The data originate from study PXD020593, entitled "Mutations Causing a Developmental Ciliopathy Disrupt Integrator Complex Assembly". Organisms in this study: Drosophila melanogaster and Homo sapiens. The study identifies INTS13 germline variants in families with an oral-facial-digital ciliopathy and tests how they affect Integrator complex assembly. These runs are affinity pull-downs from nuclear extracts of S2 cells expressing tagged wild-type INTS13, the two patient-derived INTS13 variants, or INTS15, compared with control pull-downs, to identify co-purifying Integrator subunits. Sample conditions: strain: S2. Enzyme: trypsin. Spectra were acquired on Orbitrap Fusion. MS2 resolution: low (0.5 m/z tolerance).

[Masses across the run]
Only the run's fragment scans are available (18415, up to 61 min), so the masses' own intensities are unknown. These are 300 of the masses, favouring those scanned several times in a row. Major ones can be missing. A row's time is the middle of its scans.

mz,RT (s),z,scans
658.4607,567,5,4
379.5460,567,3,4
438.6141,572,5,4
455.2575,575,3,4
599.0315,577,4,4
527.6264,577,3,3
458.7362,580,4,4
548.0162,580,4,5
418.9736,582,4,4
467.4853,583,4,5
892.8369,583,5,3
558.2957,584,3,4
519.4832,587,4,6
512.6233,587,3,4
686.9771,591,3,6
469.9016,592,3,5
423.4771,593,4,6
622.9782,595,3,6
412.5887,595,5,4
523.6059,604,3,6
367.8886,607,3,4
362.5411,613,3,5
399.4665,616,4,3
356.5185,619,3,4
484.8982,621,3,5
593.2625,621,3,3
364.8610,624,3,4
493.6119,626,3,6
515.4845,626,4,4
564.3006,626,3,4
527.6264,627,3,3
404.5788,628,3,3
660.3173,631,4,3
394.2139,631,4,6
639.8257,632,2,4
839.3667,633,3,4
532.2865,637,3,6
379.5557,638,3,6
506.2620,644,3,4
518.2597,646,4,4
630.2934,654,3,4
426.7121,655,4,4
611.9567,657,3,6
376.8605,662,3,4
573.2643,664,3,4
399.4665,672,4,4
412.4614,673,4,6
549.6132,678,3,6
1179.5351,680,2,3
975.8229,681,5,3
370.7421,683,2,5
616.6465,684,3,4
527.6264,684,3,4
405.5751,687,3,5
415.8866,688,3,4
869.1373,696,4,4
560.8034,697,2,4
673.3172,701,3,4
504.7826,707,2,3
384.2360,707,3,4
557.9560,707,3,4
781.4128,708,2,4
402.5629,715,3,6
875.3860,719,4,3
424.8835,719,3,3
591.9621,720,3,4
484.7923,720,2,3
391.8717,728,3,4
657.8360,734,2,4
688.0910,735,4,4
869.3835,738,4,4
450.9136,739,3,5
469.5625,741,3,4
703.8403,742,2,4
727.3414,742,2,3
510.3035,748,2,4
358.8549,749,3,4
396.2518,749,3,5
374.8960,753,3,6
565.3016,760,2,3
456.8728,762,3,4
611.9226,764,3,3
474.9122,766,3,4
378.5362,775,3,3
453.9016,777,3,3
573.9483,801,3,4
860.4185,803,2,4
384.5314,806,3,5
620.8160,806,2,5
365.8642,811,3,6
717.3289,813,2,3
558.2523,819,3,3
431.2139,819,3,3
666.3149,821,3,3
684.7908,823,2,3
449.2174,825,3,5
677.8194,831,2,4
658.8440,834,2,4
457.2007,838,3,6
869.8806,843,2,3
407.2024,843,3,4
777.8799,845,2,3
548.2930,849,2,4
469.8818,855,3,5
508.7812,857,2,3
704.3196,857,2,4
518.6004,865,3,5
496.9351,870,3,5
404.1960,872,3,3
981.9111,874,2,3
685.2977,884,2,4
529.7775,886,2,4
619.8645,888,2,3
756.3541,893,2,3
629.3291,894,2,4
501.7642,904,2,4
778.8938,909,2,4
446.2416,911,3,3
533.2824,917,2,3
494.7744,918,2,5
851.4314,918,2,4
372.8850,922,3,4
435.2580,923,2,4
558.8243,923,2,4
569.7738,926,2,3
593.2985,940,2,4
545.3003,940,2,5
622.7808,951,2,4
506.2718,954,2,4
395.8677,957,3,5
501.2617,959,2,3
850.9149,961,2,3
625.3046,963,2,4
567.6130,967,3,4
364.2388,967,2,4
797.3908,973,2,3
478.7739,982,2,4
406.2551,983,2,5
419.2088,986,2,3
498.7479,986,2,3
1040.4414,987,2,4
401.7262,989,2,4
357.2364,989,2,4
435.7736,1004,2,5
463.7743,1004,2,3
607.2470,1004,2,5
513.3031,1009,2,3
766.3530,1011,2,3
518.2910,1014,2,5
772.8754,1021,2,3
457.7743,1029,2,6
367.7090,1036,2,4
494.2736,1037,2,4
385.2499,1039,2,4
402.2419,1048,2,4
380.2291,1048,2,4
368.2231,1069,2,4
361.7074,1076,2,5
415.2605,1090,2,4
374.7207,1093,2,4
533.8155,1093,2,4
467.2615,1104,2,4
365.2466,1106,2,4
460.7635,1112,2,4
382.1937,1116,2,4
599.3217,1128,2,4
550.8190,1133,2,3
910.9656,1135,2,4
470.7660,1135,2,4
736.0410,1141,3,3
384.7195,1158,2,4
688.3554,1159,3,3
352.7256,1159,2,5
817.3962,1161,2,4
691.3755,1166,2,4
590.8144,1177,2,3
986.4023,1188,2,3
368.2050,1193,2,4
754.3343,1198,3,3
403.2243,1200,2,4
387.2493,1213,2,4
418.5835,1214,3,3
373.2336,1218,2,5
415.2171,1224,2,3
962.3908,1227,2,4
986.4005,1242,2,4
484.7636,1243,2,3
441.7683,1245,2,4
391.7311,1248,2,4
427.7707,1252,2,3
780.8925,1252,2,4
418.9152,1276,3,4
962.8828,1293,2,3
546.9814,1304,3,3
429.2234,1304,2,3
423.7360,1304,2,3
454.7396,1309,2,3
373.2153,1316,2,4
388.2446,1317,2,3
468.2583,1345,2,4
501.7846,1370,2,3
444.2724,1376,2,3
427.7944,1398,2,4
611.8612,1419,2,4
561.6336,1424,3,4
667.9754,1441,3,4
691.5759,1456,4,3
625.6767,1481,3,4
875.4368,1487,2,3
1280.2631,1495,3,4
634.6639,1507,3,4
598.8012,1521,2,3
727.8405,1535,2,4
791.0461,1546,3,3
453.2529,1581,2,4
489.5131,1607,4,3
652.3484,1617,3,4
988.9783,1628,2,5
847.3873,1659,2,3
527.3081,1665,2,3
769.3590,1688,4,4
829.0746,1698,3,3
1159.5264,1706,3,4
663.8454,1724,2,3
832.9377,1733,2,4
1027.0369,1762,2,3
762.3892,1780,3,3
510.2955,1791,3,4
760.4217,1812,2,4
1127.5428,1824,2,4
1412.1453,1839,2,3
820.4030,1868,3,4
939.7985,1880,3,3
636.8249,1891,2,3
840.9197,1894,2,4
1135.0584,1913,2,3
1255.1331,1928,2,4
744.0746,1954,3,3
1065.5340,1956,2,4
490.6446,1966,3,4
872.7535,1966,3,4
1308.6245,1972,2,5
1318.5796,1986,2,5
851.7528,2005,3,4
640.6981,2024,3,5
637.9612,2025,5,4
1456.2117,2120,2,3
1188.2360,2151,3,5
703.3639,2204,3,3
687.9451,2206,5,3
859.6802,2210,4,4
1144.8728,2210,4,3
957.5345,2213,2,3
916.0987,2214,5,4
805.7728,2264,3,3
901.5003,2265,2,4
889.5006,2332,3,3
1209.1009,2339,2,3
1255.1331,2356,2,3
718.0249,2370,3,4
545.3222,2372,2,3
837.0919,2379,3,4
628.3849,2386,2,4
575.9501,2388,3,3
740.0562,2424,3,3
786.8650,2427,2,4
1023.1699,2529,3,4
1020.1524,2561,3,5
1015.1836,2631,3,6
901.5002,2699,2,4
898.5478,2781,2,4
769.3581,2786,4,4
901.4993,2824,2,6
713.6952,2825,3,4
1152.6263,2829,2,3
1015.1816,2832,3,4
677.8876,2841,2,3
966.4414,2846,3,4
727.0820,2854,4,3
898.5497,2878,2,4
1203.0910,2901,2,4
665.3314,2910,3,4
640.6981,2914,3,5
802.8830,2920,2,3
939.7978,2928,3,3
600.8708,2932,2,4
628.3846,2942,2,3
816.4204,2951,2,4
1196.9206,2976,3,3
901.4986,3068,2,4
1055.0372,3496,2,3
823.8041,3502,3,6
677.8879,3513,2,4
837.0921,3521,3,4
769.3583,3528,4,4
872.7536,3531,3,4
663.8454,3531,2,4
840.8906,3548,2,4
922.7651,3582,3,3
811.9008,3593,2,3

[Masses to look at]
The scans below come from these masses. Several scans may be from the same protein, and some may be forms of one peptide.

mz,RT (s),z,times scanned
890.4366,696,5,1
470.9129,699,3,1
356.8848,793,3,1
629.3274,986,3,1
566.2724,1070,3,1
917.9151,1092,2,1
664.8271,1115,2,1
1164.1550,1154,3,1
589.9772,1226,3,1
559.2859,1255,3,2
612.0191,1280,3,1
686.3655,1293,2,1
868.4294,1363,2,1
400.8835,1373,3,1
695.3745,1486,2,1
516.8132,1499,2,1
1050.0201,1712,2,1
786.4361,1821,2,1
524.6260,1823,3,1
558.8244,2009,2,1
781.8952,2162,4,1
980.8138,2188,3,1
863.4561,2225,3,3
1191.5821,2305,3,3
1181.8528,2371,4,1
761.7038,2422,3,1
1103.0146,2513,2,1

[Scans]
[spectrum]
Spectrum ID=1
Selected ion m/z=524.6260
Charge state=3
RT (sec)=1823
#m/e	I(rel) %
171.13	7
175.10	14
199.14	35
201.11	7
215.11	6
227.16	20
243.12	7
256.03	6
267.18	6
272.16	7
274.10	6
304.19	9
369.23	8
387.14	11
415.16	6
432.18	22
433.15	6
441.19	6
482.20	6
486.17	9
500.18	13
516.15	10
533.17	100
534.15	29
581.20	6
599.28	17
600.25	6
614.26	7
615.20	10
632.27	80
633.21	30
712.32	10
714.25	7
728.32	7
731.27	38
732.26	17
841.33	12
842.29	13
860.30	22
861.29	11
Peak labels: 175.10 y1+, 304.19 y2+, 432.18 y3+, 533.17 y4+, 267.18 y4++, 632.27 y5+, 731.27 y6+, 860.30 y7+, 227.16 b2+, 441.19 b4+, 599.28 b6+, 712.32 b7+, 841.33 b8+, 415.16 y3-NH3+, 516.15 y4-NH3+, 614.26 y5-H2O+, 714.25 y6-NH3+, 581.20 b6-H2O+, 199.14 a2+, 615.20 y5-NH3+ or y11-NH3++, 433.15 y3+ isotope, 534.15 y4+ isotope, 600.25 b6+ isotope, 633.21 y5+ isotope, 732.26 y6+ isotope, 861.29 y7+ isotope
First choice: LLVDSALEVVTQER
Probability correct: 0.99
Source protein: Gag protein (gag, O96739)

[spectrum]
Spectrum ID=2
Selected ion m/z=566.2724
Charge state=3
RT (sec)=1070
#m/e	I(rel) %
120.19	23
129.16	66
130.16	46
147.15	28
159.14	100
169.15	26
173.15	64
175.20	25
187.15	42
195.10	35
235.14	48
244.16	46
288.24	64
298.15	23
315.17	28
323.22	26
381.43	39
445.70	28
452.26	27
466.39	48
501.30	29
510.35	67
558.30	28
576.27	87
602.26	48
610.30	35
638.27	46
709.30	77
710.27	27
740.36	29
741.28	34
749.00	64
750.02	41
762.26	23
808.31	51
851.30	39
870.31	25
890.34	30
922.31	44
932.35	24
Peak labels: none
First choice: no peptide assigned

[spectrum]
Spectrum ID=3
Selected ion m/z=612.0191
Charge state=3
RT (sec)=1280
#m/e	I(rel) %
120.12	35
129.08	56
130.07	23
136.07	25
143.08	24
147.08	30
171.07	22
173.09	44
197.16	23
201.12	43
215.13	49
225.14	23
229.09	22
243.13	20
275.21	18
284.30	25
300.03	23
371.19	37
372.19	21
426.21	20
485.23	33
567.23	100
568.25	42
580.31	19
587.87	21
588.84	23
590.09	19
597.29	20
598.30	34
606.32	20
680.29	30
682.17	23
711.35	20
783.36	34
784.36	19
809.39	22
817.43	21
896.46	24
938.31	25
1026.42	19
Peak labels: 147.08 y1+, 371.19 y3+, 567.23 y5+, 284.30 y5++, 680.29 y6+, 809.39 y7+, 938.31 y8+, 485.23 b5+, 243.13 b5++, 598.30 b6+, 783.36 b8+, 896.46 b9+, 129.08 y1-H2O+, 580.31 b6-H2O+, 606.32 p-H2O+++, 568.25 y5+ isotope, 784.36 b8+ isotope
First choice: KGSVIIQGLEEIPVHSK
Probability correct: 0.99
Source protein: Kinesin-like protein Klp61F (Klp61F, P46863)

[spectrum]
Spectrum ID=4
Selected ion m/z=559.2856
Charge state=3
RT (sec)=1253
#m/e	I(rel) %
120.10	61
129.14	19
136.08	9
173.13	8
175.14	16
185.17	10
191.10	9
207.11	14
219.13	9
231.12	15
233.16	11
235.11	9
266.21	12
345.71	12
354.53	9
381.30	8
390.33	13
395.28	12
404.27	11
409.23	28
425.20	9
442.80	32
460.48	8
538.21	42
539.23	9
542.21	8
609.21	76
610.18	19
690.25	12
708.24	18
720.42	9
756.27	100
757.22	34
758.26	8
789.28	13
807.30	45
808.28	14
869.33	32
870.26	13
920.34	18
Peak labels: 175.14 y1+, 409.23 y3+, 538.21 y4+, 609.21 y5+, 756.27 y6+, 869.33 y7+, 266.21 b2+, 708.24 b6+, 354.53 b6++, 807.30 b7+, 404.27 b7++, 920.34 b8+, 173.13 b3-H2O++, 690.25 b6-H2O+, 789.28 b7-H2O+, 395.28 b7-H2O++, 120.10 imm F, 539.23 y4+ isotope, 610.18 y5+ isotope, 757.22 y6+ isotope, 808.28 b7+ isotope, 870.26 y7+ isotope
First choice: KHPDETVIFAEFSR
Probability correct: 0.99
Source protein: High mobility group protein DSP1 (Dsp1, Q24537)

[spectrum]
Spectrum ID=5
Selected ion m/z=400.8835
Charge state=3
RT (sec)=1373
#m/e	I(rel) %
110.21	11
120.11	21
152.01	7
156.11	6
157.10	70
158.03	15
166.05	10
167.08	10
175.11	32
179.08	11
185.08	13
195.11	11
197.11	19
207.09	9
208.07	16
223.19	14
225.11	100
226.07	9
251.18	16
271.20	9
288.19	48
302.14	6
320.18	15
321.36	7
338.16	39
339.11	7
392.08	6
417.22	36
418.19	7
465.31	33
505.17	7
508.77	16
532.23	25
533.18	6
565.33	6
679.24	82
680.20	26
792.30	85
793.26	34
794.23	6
Peak labels: 175.11 y1+, 288.19 y2+, 417.22 y3+, 532.23 y4+, 679.24 y5+, 792.30 y6+, 465.31 y7++, 508.77 y8++, 565.33 y9++, 185.08 b2+, 271.20 y2-NH3+, 157.10 a2+ or y1-H2O+, 120.11 imm F, 418.19 y3+ isotope, 533.18 y4+ isotope, 680.20 y5+ isotope, 793.26 y6+ isotope
First choice: ALSHLFDELR
Probability correct: 0.99
Source protein: Kinesin-like protein Klp61F (Klp61F, P46863)

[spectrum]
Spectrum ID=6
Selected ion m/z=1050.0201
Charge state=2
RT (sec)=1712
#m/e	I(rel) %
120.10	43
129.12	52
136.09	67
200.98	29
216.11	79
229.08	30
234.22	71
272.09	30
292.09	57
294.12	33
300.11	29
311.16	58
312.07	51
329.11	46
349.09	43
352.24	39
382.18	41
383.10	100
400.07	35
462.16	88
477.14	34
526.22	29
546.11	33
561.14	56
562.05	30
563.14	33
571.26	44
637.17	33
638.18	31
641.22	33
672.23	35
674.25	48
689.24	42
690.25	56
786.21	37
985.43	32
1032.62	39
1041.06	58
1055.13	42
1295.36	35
Peak labels: 234.22 y2+, 349.09 y3+, 462.16 y4+, 561.14 y5+, 689.24 y6+, 1295.36 y11+, 216.11 b2+, 329.11 b3+, 400.07 b4+, 563.14 b5+, 129.12 y1-H2O+, 311.16 b3-H2O+, 382.18 b4-H2O+, 383.10 b4-NH3+, 546.11 b5-NH3+, 674.25 b6-NH3+, 1041.06 p-H2O++, 120.10 imm F, 136.09 imm Y
First choice: QSLAYQLSEENFQVLDSK
Probability correct: 0.99
Source protein: POC1 centriolar protein homolog (Poc1, Q9VU65)

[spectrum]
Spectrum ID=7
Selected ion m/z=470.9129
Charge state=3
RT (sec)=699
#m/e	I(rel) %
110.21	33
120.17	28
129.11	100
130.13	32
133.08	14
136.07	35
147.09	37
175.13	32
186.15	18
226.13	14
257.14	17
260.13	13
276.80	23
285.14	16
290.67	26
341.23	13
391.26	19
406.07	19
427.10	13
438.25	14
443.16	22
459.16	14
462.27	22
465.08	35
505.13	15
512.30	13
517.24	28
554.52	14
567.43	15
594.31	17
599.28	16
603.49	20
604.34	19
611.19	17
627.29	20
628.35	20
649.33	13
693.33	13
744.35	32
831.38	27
Peak labels: 175.13 y1+, 517.24 y4+, 744.35 y7+, 831.38 y8+, 285.14 b2+, 443.16 b4+, 290.67 b5++, 391.26 b8++, 628.35 y12-H2O++, 257.14 a2+, 465.08 p-H2O+++, 110.21 imm H, 120.17 imm F
First choice: HFTGHSGGITQLR
Probability correct: 0.99
Source protein: POC1 centriolar protein homolog (Poc1, Q9VU65)

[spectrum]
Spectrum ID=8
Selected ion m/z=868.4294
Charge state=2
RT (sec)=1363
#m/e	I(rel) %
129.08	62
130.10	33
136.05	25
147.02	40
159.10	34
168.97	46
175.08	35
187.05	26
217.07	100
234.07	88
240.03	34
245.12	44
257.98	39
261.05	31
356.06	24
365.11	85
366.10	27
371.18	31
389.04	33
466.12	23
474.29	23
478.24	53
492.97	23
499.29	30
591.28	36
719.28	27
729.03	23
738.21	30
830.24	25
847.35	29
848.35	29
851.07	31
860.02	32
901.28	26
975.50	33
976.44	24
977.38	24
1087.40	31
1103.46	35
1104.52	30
Peak labels: 147.02 y1+, 234.07 y2+, 365.11 y3+, 478.24 y4+, 591.28 y5+, 719.28 y6+, 847.35 y7+, 975.50 y8+, 1103.46 y9+, 245.12 b2+, 129.08 y1-H2O+, 356.06 b3-H2O+, 217.07 a2+, 474.29 a4+, 366.10 y3+ isotope, 976.44 y8+ isotope, 1104.52 y9+ isotope
First choice: LMEQMQQQQLLMSK
Probability correct: 0.99
Source protein: Kinesin-like protein Klp61F (Klp61F, P46863)

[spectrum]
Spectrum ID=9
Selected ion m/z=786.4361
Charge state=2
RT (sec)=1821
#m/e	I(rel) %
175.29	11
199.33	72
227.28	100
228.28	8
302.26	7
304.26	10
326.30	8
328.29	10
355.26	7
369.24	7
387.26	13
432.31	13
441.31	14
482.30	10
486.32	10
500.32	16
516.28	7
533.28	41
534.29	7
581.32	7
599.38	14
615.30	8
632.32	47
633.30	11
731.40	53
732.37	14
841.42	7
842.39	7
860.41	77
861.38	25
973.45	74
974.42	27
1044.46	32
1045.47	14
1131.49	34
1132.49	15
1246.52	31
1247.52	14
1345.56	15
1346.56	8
Same neutral mass as scan 1, at another charge and at about the same time. Recurring here: that scan's b8+, y1+, y2+, y3+, y4+, y5+, y6+ and y7+.
Peak labels: 175.29 y1+, 304.26 y2+, 432.31 y3+, 533.28 y4+, 632.32 y5+, 731.40 y6+, 860.41 y7+, 973.45 y8+, 1044.46 y9+, 1131.49 y10+, 1246.52 y11+, 1345.56 y12+, 227.28 b2+, 326.30 b3+, 441.31 b4+, 599.38 b6+, 841.42 b8+, 516.28 y4-NH3+, 615.30 y5-NH3+, 581.32 b6-H2O+, 199.33 a2+, 500.32 a5+, 534.29 y4+ isotope, 633.30 y5+ isotope, 732.37 y6+ isotope, 861.38 y7+ isotope, 974.42 y8+ isotope, 1045.47 y9+ isotope, 1132.49 y10+ isotope, 1247.52 y11+ isotope, 1346.56 y12+ isotope
First choice: LLVDSALEVVTQER
Probability correct: 0.99
Source protein: Gag protein (gag, O96739)

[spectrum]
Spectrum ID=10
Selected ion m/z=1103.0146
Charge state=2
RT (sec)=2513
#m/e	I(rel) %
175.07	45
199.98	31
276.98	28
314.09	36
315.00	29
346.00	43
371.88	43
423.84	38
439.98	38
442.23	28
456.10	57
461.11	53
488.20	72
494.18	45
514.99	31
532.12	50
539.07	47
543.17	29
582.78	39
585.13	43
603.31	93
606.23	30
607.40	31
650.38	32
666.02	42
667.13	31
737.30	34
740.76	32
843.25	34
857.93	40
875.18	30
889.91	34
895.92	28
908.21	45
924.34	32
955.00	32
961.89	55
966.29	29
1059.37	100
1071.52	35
Peak labels: 175.07 y1+, 539.07 y4+, 908.21 y8+, 1071.52 y9+, 461.11 b5+, 532.12 b6+, 603.31 b7+, 585.13 b7-H2O+
First choice: DC[Carbamidomethyl]GGAAAILGTFYAAVQC[Carbamidomethyl]GFR
Probability correct: 0.90
Source protein: AT31511p (grsm, Q8IH82)

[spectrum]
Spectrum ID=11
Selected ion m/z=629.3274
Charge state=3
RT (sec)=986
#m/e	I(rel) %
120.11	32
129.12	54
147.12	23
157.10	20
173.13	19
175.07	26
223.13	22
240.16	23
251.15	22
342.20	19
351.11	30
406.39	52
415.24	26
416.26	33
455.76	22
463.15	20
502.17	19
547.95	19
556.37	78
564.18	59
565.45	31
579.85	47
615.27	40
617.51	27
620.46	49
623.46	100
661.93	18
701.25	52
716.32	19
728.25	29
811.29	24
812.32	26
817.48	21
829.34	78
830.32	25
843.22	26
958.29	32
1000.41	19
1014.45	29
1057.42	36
Peak labels: 175.07 y1+, 463.15 y3+, 564.18 y4+, 701.25 y5+, 351.11 y5++, 829.34 y6+, 958.29 y7+, 1057.42 y8+, 579.85 y9++, 502.17 b4+, 615.27 b5+, 728.25 b6+, 661.93 b11++, 157.10 y1-H2O+, 811.29 y6-H2O+, 812.32 y6-NH3+, 406.39 b7-H2O++, 455.76 b8-H2O++, 129.12 a1+, 415.24 b7++ or y6++, 623.46 p-H2O+++, 120.11 imm F, 830.32 y6+ isotope
First choice: RPFTIITVEQHTQC[Carbamidomethyl]R
Probability correct: 0.99
Source protein: LD28763p (Pvf1, Q9VWP6)

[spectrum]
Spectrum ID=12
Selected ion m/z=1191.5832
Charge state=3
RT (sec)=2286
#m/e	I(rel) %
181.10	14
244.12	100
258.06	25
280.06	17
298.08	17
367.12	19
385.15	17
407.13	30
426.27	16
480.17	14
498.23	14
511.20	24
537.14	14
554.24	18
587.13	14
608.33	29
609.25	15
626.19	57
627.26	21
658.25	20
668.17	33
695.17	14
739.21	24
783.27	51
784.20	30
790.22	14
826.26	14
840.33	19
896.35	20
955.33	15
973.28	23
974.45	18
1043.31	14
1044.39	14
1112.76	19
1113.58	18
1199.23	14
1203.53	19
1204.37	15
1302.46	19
Peak labels: none
First choice: no confident match

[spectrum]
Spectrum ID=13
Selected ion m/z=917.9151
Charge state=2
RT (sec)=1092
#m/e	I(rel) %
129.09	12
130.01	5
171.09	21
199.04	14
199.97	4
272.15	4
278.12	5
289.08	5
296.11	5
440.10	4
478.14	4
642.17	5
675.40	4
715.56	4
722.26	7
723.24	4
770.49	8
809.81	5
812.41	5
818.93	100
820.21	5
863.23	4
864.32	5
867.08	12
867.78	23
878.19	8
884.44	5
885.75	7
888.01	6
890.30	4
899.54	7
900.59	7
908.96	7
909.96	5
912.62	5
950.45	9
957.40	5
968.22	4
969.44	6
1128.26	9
Peak labels: 289.08 y2+, 722.26 y6+, 1128.26 y9+, 770.49 y13++, 818.93 y14++, 867.78 y15++, 199.04 b2+, 296.11 b3+, 272.15 y2-NH3+, 950.45 y8-H2O+, 278.12 b3-H2O+, 171.09 a2+, 908.96 p-H2O++, 723.24 y6+ isotope
First choice: TPPPSQVC[Carbamidomethyl]FVSGC[Carbamidomethyl]ENR
Probability correct: 0.90
Source protein: FI01442p (CG10395, A8E6I7)

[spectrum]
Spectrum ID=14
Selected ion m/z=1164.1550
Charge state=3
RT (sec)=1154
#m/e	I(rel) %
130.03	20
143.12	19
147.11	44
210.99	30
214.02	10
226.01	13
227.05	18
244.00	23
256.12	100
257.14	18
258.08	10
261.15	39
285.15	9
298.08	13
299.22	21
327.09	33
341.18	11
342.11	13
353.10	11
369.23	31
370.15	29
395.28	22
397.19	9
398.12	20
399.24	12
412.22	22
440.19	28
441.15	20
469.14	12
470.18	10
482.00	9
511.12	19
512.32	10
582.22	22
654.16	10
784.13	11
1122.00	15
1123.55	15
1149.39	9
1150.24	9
Peak labels: 147.11 y1+, 261.15 y2+, 143.12 b2+, 256.12 b3+, 369.23 b4+, 440.19 b5+, 511.12 b6+, 582.22 b7+, 327.09 b8++, 1149.39 b21++, 130.03 y1-NH3+, 244.00 y2-NH3+, 341.18 a4+, 412.22 a5+
First choice: AALLAAAAQQQHQQLEEQHDDDDGDGDDDENQ
Probability correct: 0.90
Source protein: High mobility group protein DSP1 (Dsp1, Q24537)

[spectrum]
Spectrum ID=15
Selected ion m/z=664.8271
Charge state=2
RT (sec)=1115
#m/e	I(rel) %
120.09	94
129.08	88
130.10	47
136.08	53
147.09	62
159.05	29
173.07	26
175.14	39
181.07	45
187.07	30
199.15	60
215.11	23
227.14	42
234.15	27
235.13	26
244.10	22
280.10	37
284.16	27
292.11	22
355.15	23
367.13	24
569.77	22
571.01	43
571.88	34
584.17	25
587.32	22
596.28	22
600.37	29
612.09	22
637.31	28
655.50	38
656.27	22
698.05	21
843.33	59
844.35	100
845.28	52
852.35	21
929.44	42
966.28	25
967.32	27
Peak labels: none
First choice: not identified

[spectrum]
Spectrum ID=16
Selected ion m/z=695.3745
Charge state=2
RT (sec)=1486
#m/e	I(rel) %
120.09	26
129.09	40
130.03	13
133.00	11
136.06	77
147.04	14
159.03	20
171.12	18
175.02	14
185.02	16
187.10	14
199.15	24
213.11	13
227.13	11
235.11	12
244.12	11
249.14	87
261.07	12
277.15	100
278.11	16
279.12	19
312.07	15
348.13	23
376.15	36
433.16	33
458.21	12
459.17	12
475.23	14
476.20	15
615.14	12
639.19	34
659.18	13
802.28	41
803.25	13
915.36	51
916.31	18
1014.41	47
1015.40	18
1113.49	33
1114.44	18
Peak labels: 147.04 y1+, 261.07 y2+, 476.20 y4+, 639.19 y5+, 802.28 y6+, 915.36 y7+, 1014.41 y8+, 1113.49 y9+, 277.15 b2+, 376.15 b3+, 475.23 b4+, 129.09 y1-H2O+, 244.12 y2-NH3+, 459.17 y4-NH3+, 249.14 a2+, 348.13 y3+ or a3+, 803.25 y6+ isotope, 916.31 y7+ isotope, 1015.40 y8+ isotope, 1114.44 y9+ isotope
First choice: YLVVLYYQSNK
Probability correct: 0.99
Source protein: Splicing factor 3B subunit 6 (Sf3b6, Q9VRV7)

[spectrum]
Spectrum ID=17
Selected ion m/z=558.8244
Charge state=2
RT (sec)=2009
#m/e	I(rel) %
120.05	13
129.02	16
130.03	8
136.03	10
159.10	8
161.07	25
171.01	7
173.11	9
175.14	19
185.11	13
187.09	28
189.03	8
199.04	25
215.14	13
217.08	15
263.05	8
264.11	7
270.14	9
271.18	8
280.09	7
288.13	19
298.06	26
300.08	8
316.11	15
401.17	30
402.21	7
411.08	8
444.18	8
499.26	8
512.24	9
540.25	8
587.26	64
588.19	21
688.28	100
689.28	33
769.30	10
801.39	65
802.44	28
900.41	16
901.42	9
Peak labels: 175.14 y1+, 288.13 y2+, 401.17 y3+, 587.26 y4+, 688.28 y5+, 801.39 y6+, 900.41 y7+, 217.08 b2+, 316.11 b3+, 270.14 y2-H2O+, 199.04 b2-H2O+, 298.06 b3-H2O+, 411.08 b4-H2O+, 512.24 b5-H2O+, 189.03 a2+, 159.10 imm W, 402.21 y3+ isotope, 588.19 y4+ isotope, 689.28 y5+ isotope, 802.44 y6+ isotope, 901.42 y7+ isotope
First choice: ESVLTWLLR
Probability correct: 0.99
Source protein: Kinesin-like protein (neb, Q7JMZ1)

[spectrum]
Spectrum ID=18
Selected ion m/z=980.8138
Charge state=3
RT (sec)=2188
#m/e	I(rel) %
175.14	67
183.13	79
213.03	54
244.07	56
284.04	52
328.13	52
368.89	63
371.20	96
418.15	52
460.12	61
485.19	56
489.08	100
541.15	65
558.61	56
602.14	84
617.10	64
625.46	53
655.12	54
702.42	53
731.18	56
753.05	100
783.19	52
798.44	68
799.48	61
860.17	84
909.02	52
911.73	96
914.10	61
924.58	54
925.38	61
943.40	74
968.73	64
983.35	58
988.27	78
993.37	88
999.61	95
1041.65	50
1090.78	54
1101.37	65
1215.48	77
Peak labels: 418.15 y3+, 489.08 y4+, 602.14 y5+, 731.18 y6+, 860.17 y7+, 988.27 y8+, 1101.37 y9+, 1215.48 y10+, 999.61 y17++, 541.15 b5+, 943.40 b9+, 925.38 b9-H2O+
First choice: LEQLGAMSLPDAEELQNLQEELANER
Probability correct: 0.90
Source protein: Kinesin-like protein Klp61F (Klp61F, P46863)

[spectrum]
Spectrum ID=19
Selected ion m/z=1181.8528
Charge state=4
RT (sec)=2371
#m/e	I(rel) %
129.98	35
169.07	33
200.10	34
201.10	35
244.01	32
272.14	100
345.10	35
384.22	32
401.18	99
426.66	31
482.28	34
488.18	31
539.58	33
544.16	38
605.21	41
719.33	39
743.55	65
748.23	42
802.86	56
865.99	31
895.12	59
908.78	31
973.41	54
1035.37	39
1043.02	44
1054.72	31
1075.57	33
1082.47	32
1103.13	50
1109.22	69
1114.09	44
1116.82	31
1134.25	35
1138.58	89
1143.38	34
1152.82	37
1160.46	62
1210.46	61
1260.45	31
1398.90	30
Peak labels: none
First choice: not identified

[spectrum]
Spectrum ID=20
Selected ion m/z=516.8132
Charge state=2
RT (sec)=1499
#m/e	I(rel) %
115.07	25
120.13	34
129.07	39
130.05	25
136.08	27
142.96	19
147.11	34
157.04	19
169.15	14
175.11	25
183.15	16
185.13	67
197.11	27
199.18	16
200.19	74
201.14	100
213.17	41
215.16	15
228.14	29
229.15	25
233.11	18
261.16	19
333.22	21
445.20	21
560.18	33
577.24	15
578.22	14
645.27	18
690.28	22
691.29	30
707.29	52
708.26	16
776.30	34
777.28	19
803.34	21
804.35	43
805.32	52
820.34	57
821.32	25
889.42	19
Peak labels: 175.11 y1+, 560.18 y5+, 707.29 y6+, 820.34 y7+, 213.17 b2+, 157.04 y1-H2O+, 690.28 y6-NH3+, 803.34 y7-NH3+, 185.13 a2+, 445.20 a4+, 120.13 imm F, 708.26 y6+ isotope, 821.32 y7+ isotope
First choice: IVIFSALNR
Probability correct: 0.99
Source protein: Pre-mRNA-processing factor 17 (CDC40, Q9VD52)

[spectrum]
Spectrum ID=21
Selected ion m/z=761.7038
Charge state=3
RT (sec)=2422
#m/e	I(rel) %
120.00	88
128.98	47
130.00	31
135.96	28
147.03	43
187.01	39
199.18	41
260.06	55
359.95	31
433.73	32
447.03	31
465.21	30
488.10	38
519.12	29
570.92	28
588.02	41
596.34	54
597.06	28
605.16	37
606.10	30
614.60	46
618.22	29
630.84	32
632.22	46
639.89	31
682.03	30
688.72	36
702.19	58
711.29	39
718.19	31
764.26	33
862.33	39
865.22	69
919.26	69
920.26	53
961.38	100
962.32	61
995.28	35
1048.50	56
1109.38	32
Peak labels: 519.12 y4+, 632.22 y5+, 862.33 y7+, 919.26 y8+, 1048.50 y9+, 605.16 b6+, 718.19 b7+, 865.22 b8+, 618.22 b12++, 711.29 b14++, 120.00 imm F
First choice: M[Oxidation]SDGVVLFIDAAEGVMLNTER
Probability correct: 0.90
Source protein: 116 kDa U5 small nuclear ribonucleoprotein component (Dmel\CG4849, Q9VAX8)

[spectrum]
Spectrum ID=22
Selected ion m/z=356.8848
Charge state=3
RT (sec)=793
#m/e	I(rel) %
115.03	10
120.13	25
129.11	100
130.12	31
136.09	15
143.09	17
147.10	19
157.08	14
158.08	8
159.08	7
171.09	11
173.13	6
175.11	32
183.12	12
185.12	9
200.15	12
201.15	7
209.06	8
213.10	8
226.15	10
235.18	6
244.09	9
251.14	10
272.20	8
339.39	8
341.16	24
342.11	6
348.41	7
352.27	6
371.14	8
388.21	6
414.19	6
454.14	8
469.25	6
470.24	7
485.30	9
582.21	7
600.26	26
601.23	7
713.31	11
Peak labels: 147.10 y1+, 388.21 y3+, 600.26 y5+, 157.08 b2+, 469.25 b5+, 235.18 b5++, 371.14 y3-NH3+, 226.15 b5-H2O++, 129.11 a2+ or y1-H2O+, 341.16 b4+ or b7++, 485.30 y9++ or y4-H2O+, 601.23 y5+ isotope
First choice: VGLAKPDQLK
Probability correct: 0.99
Source protein: Eukaryotic translation initiation factor eIF1 (eIF1, Q9VZS3)

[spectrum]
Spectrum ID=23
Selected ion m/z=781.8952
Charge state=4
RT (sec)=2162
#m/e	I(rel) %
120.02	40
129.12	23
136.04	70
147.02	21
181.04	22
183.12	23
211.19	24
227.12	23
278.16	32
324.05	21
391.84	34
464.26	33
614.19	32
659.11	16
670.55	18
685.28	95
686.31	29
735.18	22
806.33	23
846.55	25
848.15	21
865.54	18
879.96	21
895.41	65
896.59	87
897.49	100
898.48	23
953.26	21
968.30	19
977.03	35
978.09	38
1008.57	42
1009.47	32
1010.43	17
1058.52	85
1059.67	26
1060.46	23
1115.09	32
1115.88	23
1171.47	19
Peak labels: 147.02 y1+, 278.16 y2+, 464.26 y4+, 735.18 y7+, 806.33 y8+, 848.15 y15++, 896.59 y16++, 977.03 y17++, 1058.52 y18++, 1115.09 y19++, 614.19 b6+, 685.28 b7+, 391.84 b8++, 895.41 b9+, 1008.57 b10+, 978.09 b17++, 129.12 y1-H2O+, 1171.47 y20++ or b11+, 120.02 imm F, 136.04 imm Y, 686.31 b7+ isotope, 1009.47 b10+ isotope
First choice: KSGDLLAPIIYC[Carbamidomethyl]PELHFSEFASAIADMK selected as M+1
Probability correct: 0.99
Source protein: AT31511p (grsm, Q8IH82)

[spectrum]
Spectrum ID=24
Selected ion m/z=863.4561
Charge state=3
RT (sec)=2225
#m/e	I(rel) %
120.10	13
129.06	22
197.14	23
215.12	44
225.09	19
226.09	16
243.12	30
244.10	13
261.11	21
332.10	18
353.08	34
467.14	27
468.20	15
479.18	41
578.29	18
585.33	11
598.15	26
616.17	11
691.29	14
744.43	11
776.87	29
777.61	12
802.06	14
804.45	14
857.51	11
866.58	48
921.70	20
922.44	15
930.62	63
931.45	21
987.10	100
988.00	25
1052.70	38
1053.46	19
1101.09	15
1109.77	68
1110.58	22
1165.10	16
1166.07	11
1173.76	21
Peak labels: 261.11 y2+, 332.10 y3+, 479.18 y4+, 578.29 y5+, 691.29 y6+, 804.45 y7+, 744.43 y13++, 802.06 y14++, 866.58 y15++, 930.62 y16++, 987.10 y17++, 1052.70 y18++, 1109.77 y19++, 1173.76 y20++, 243.12 b2+, 616.17 b5+, 129.06 y1-H2O+, 921.70 y16-H2O++, 225.09 b2-H2O+, 353.08 b3-H2O+, 467.14 b4-H2O+, 598.15 b5-H2O+, 215.12 a2+, 120.10 imm F
First choice: ELQNMLQEDELRDAVLLVFANK
Probability correct: 0.90
Source protein: ADP ribosylation factor 4 (Arf4, P40945)

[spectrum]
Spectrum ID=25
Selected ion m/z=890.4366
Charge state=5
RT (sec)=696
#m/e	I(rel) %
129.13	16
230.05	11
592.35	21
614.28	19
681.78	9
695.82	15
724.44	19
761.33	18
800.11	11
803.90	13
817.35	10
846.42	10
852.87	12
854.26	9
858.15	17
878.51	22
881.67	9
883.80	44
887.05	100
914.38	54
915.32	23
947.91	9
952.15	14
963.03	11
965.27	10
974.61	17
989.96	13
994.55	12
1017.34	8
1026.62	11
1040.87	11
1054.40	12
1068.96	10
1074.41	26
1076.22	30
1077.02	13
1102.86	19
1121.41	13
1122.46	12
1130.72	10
Peak labels: 592.35 y5+, 817.35 y7+, 914.38 y8+, 614.28 b10++, 695.82 b11++, 724.44 b12++, 761.33 b19+++, 803.90 b20+++, 1017.34 b26+++, 1102.86 b28+++, 129.13 a1+ or y1-H2O+, 887.05 p-H2O^5, 915.32 y8+ isotope
First choice: REYQQQGVTHYGQQALQHQQQQQQAGQQTKPPKDESNK
Probability correct: 0.90
Source protein: RNA helicase (mahe, Q9W3M7)

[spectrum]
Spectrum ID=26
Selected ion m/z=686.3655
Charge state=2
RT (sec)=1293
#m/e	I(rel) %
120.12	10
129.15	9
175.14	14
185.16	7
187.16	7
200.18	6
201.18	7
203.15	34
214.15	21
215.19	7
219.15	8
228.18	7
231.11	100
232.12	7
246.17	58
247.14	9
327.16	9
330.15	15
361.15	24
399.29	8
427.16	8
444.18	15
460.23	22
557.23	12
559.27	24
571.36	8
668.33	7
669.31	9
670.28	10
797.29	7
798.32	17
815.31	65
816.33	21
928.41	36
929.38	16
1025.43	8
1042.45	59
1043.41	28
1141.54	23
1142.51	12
Peak labels: 175.14 y1+, 246.17 y2+, 361.15 y3+, 460.23 y4+, 559.27 y5+, 815.31 y7+, 928.41 y8+, 1042.45 y9+, 1141.54 y10+, 571.36 y10++, 231.11 b2+, 330.15 b3+, 444.18 b4+, 557.23 b5+, 228.18 y2-H2O+, 669.31 y6-H2O+, 670.28 y6-NH3+, 797.29 y7-H2O+, 798.32 y7-NH3+, 399.29 y7-H2O++, 1025.43 y9-NH3+, 427.16 b4-NH3+, 668.33 b6-NH3+, 203.15 a2+, 816.33 y7+ isotope, 929.38 y8+ isotope, 1043.41 y9+ isotope, 1142.51 y10+ isotope
First choice: TEVNLQQVVDAR
Probability correct: 0.99
Source protein: a variant or close relative of Kinesin-like protein Klp61F (Klp61F, P46863)

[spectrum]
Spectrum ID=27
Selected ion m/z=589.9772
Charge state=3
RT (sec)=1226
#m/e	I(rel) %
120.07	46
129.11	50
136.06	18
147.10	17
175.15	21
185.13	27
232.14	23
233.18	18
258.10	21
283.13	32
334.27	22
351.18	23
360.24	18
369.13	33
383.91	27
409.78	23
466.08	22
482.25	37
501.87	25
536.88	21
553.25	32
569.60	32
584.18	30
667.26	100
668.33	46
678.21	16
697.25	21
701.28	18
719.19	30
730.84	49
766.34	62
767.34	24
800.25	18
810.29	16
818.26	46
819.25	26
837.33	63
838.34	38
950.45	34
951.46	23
Peak labels: 175.15 y1+, 232.14 y2+, 369.13 y3+, 185.13 y3++, 482.25 y4+, 553.25 y5+, 667.26 y6+, 334.27 y6++, 766.34 y7+, 383.91 y7++, 837.33 y8+, 950.45 y9+, 536.88 y16+++, 258.10 b2+, 719.19 b7+, 360.24 b7++, 818.26 b8+, 409.78 b8++, 466.08 b9++, 501.87 b10++, 701.28 b7-H2O+, 800.25 b8-H2O+, 584.18 p-H2O+++, 668.33 y6+ isotope, 767.34 y7+ isotope, 819.25 b8+ isotope, 838.34 y8+ isotope, 951.46 y9+ isotope
First choice: C[Carbamidomethyl]PSTTTAVLAVNALHGR
Probability correct: 0.99
Source protein: Caper, isoform A (Caper, Q9VM49)

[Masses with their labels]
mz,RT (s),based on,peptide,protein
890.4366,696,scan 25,REYQQQGVTHYGQQALQHQQQQQQAGQQTKPPKDESNK,mahe
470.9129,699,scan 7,HFTGHSGGITQLR,Poc1
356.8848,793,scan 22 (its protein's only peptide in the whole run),VGLAKPDQLK,eIF1 (rests on one peptide)
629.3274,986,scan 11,RPFTIITVEQHTQC[Carbamidomethyl]R,Pvf1
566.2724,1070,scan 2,unknown,-
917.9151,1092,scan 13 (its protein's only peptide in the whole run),TPPPSQVC[Carbamidomethyl]FVSGC[Carbamidomethyl]ENR,FI01442p (A8E6I7) (rests on one peptide)
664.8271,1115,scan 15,unknown,-
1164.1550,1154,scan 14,AALLAAAAQQQHQQLEEQHDDDDGDGDDDENQ,Dsp1
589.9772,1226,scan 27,C[Carbamidomethyl]PSTTTAVLAVNALHGR,Caper
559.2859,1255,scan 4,KHPDETVIFAEFSR,Dsp1
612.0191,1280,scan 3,KGSVIIQGLEEIPVHSK,Klp61F
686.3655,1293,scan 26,TEVNLQQVVDAR,a variant or close relative of Klp61F
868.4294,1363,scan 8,LMEQMQQQQLLMSK,Klp61F
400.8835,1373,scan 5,ALSHLFDELR,Klp61F
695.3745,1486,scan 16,YLVVLYYQSNK,Sf3b6
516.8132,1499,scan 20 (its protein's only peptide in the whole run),IVIFSALNR,CDC40 (rests on one peptide)
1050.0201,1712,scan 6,QSLAYQLSEENFQVLDSK,Poc1
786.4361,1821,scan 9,LLVDSALEVVTQER,gag
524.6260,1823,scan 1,LLVDSALEVVTQER,gag
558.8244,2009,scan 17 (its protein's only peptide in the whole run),ESVLTWLLR,neb (rests on one peptide)
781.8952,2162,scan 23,KSGDLLAPIIYC[Carbamidomethyl]PELHFSEFASAIADMK selected as M+1,grsm
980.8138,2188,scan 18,LEQLGAMSLPDAEELQNLQEELANER,Klp61F
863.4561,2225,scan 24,ELQNMLQEDELRDAVLLVFANK,Arf4
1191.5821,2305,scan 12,unknown,-
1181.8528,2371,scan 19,unknown,-
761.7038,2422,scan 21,M[Oxidation]SDGVVLFIDAAEGVMLNTER,116 kDa U5 small nuclear ribonucleoprotein component (Q9VAX8)
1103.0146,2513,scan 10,DC[Carbamidomethyl]GGAAAILGTFYAAVQC[Carbamidomethyl]GFR,grsm

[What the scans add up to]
- Scans 3, 5, 8, 18 and 26: 5 peptides of Kinesin-like protein Klp61F (Klp61F, P46863) or of its close relatives.
- Scans 4 and 14: 2 peptides of High mobility group protein DSP1 (Dsp1, Q24537). These scans cover residues 200-213 and 362-393 of its 393 residues.
- Scans 6 and 7: 2 peptides of POC1 centriolar protein homolog (Poc1, Q9VU65). These scans cover residues 13-25 and 349-366 of its 391 residues.
- Scans 10 and 23: 2 peptides of AT31511p (grsm, Q8IH82). These scans cover residues 424-444 and 544-571 of its 655 residues.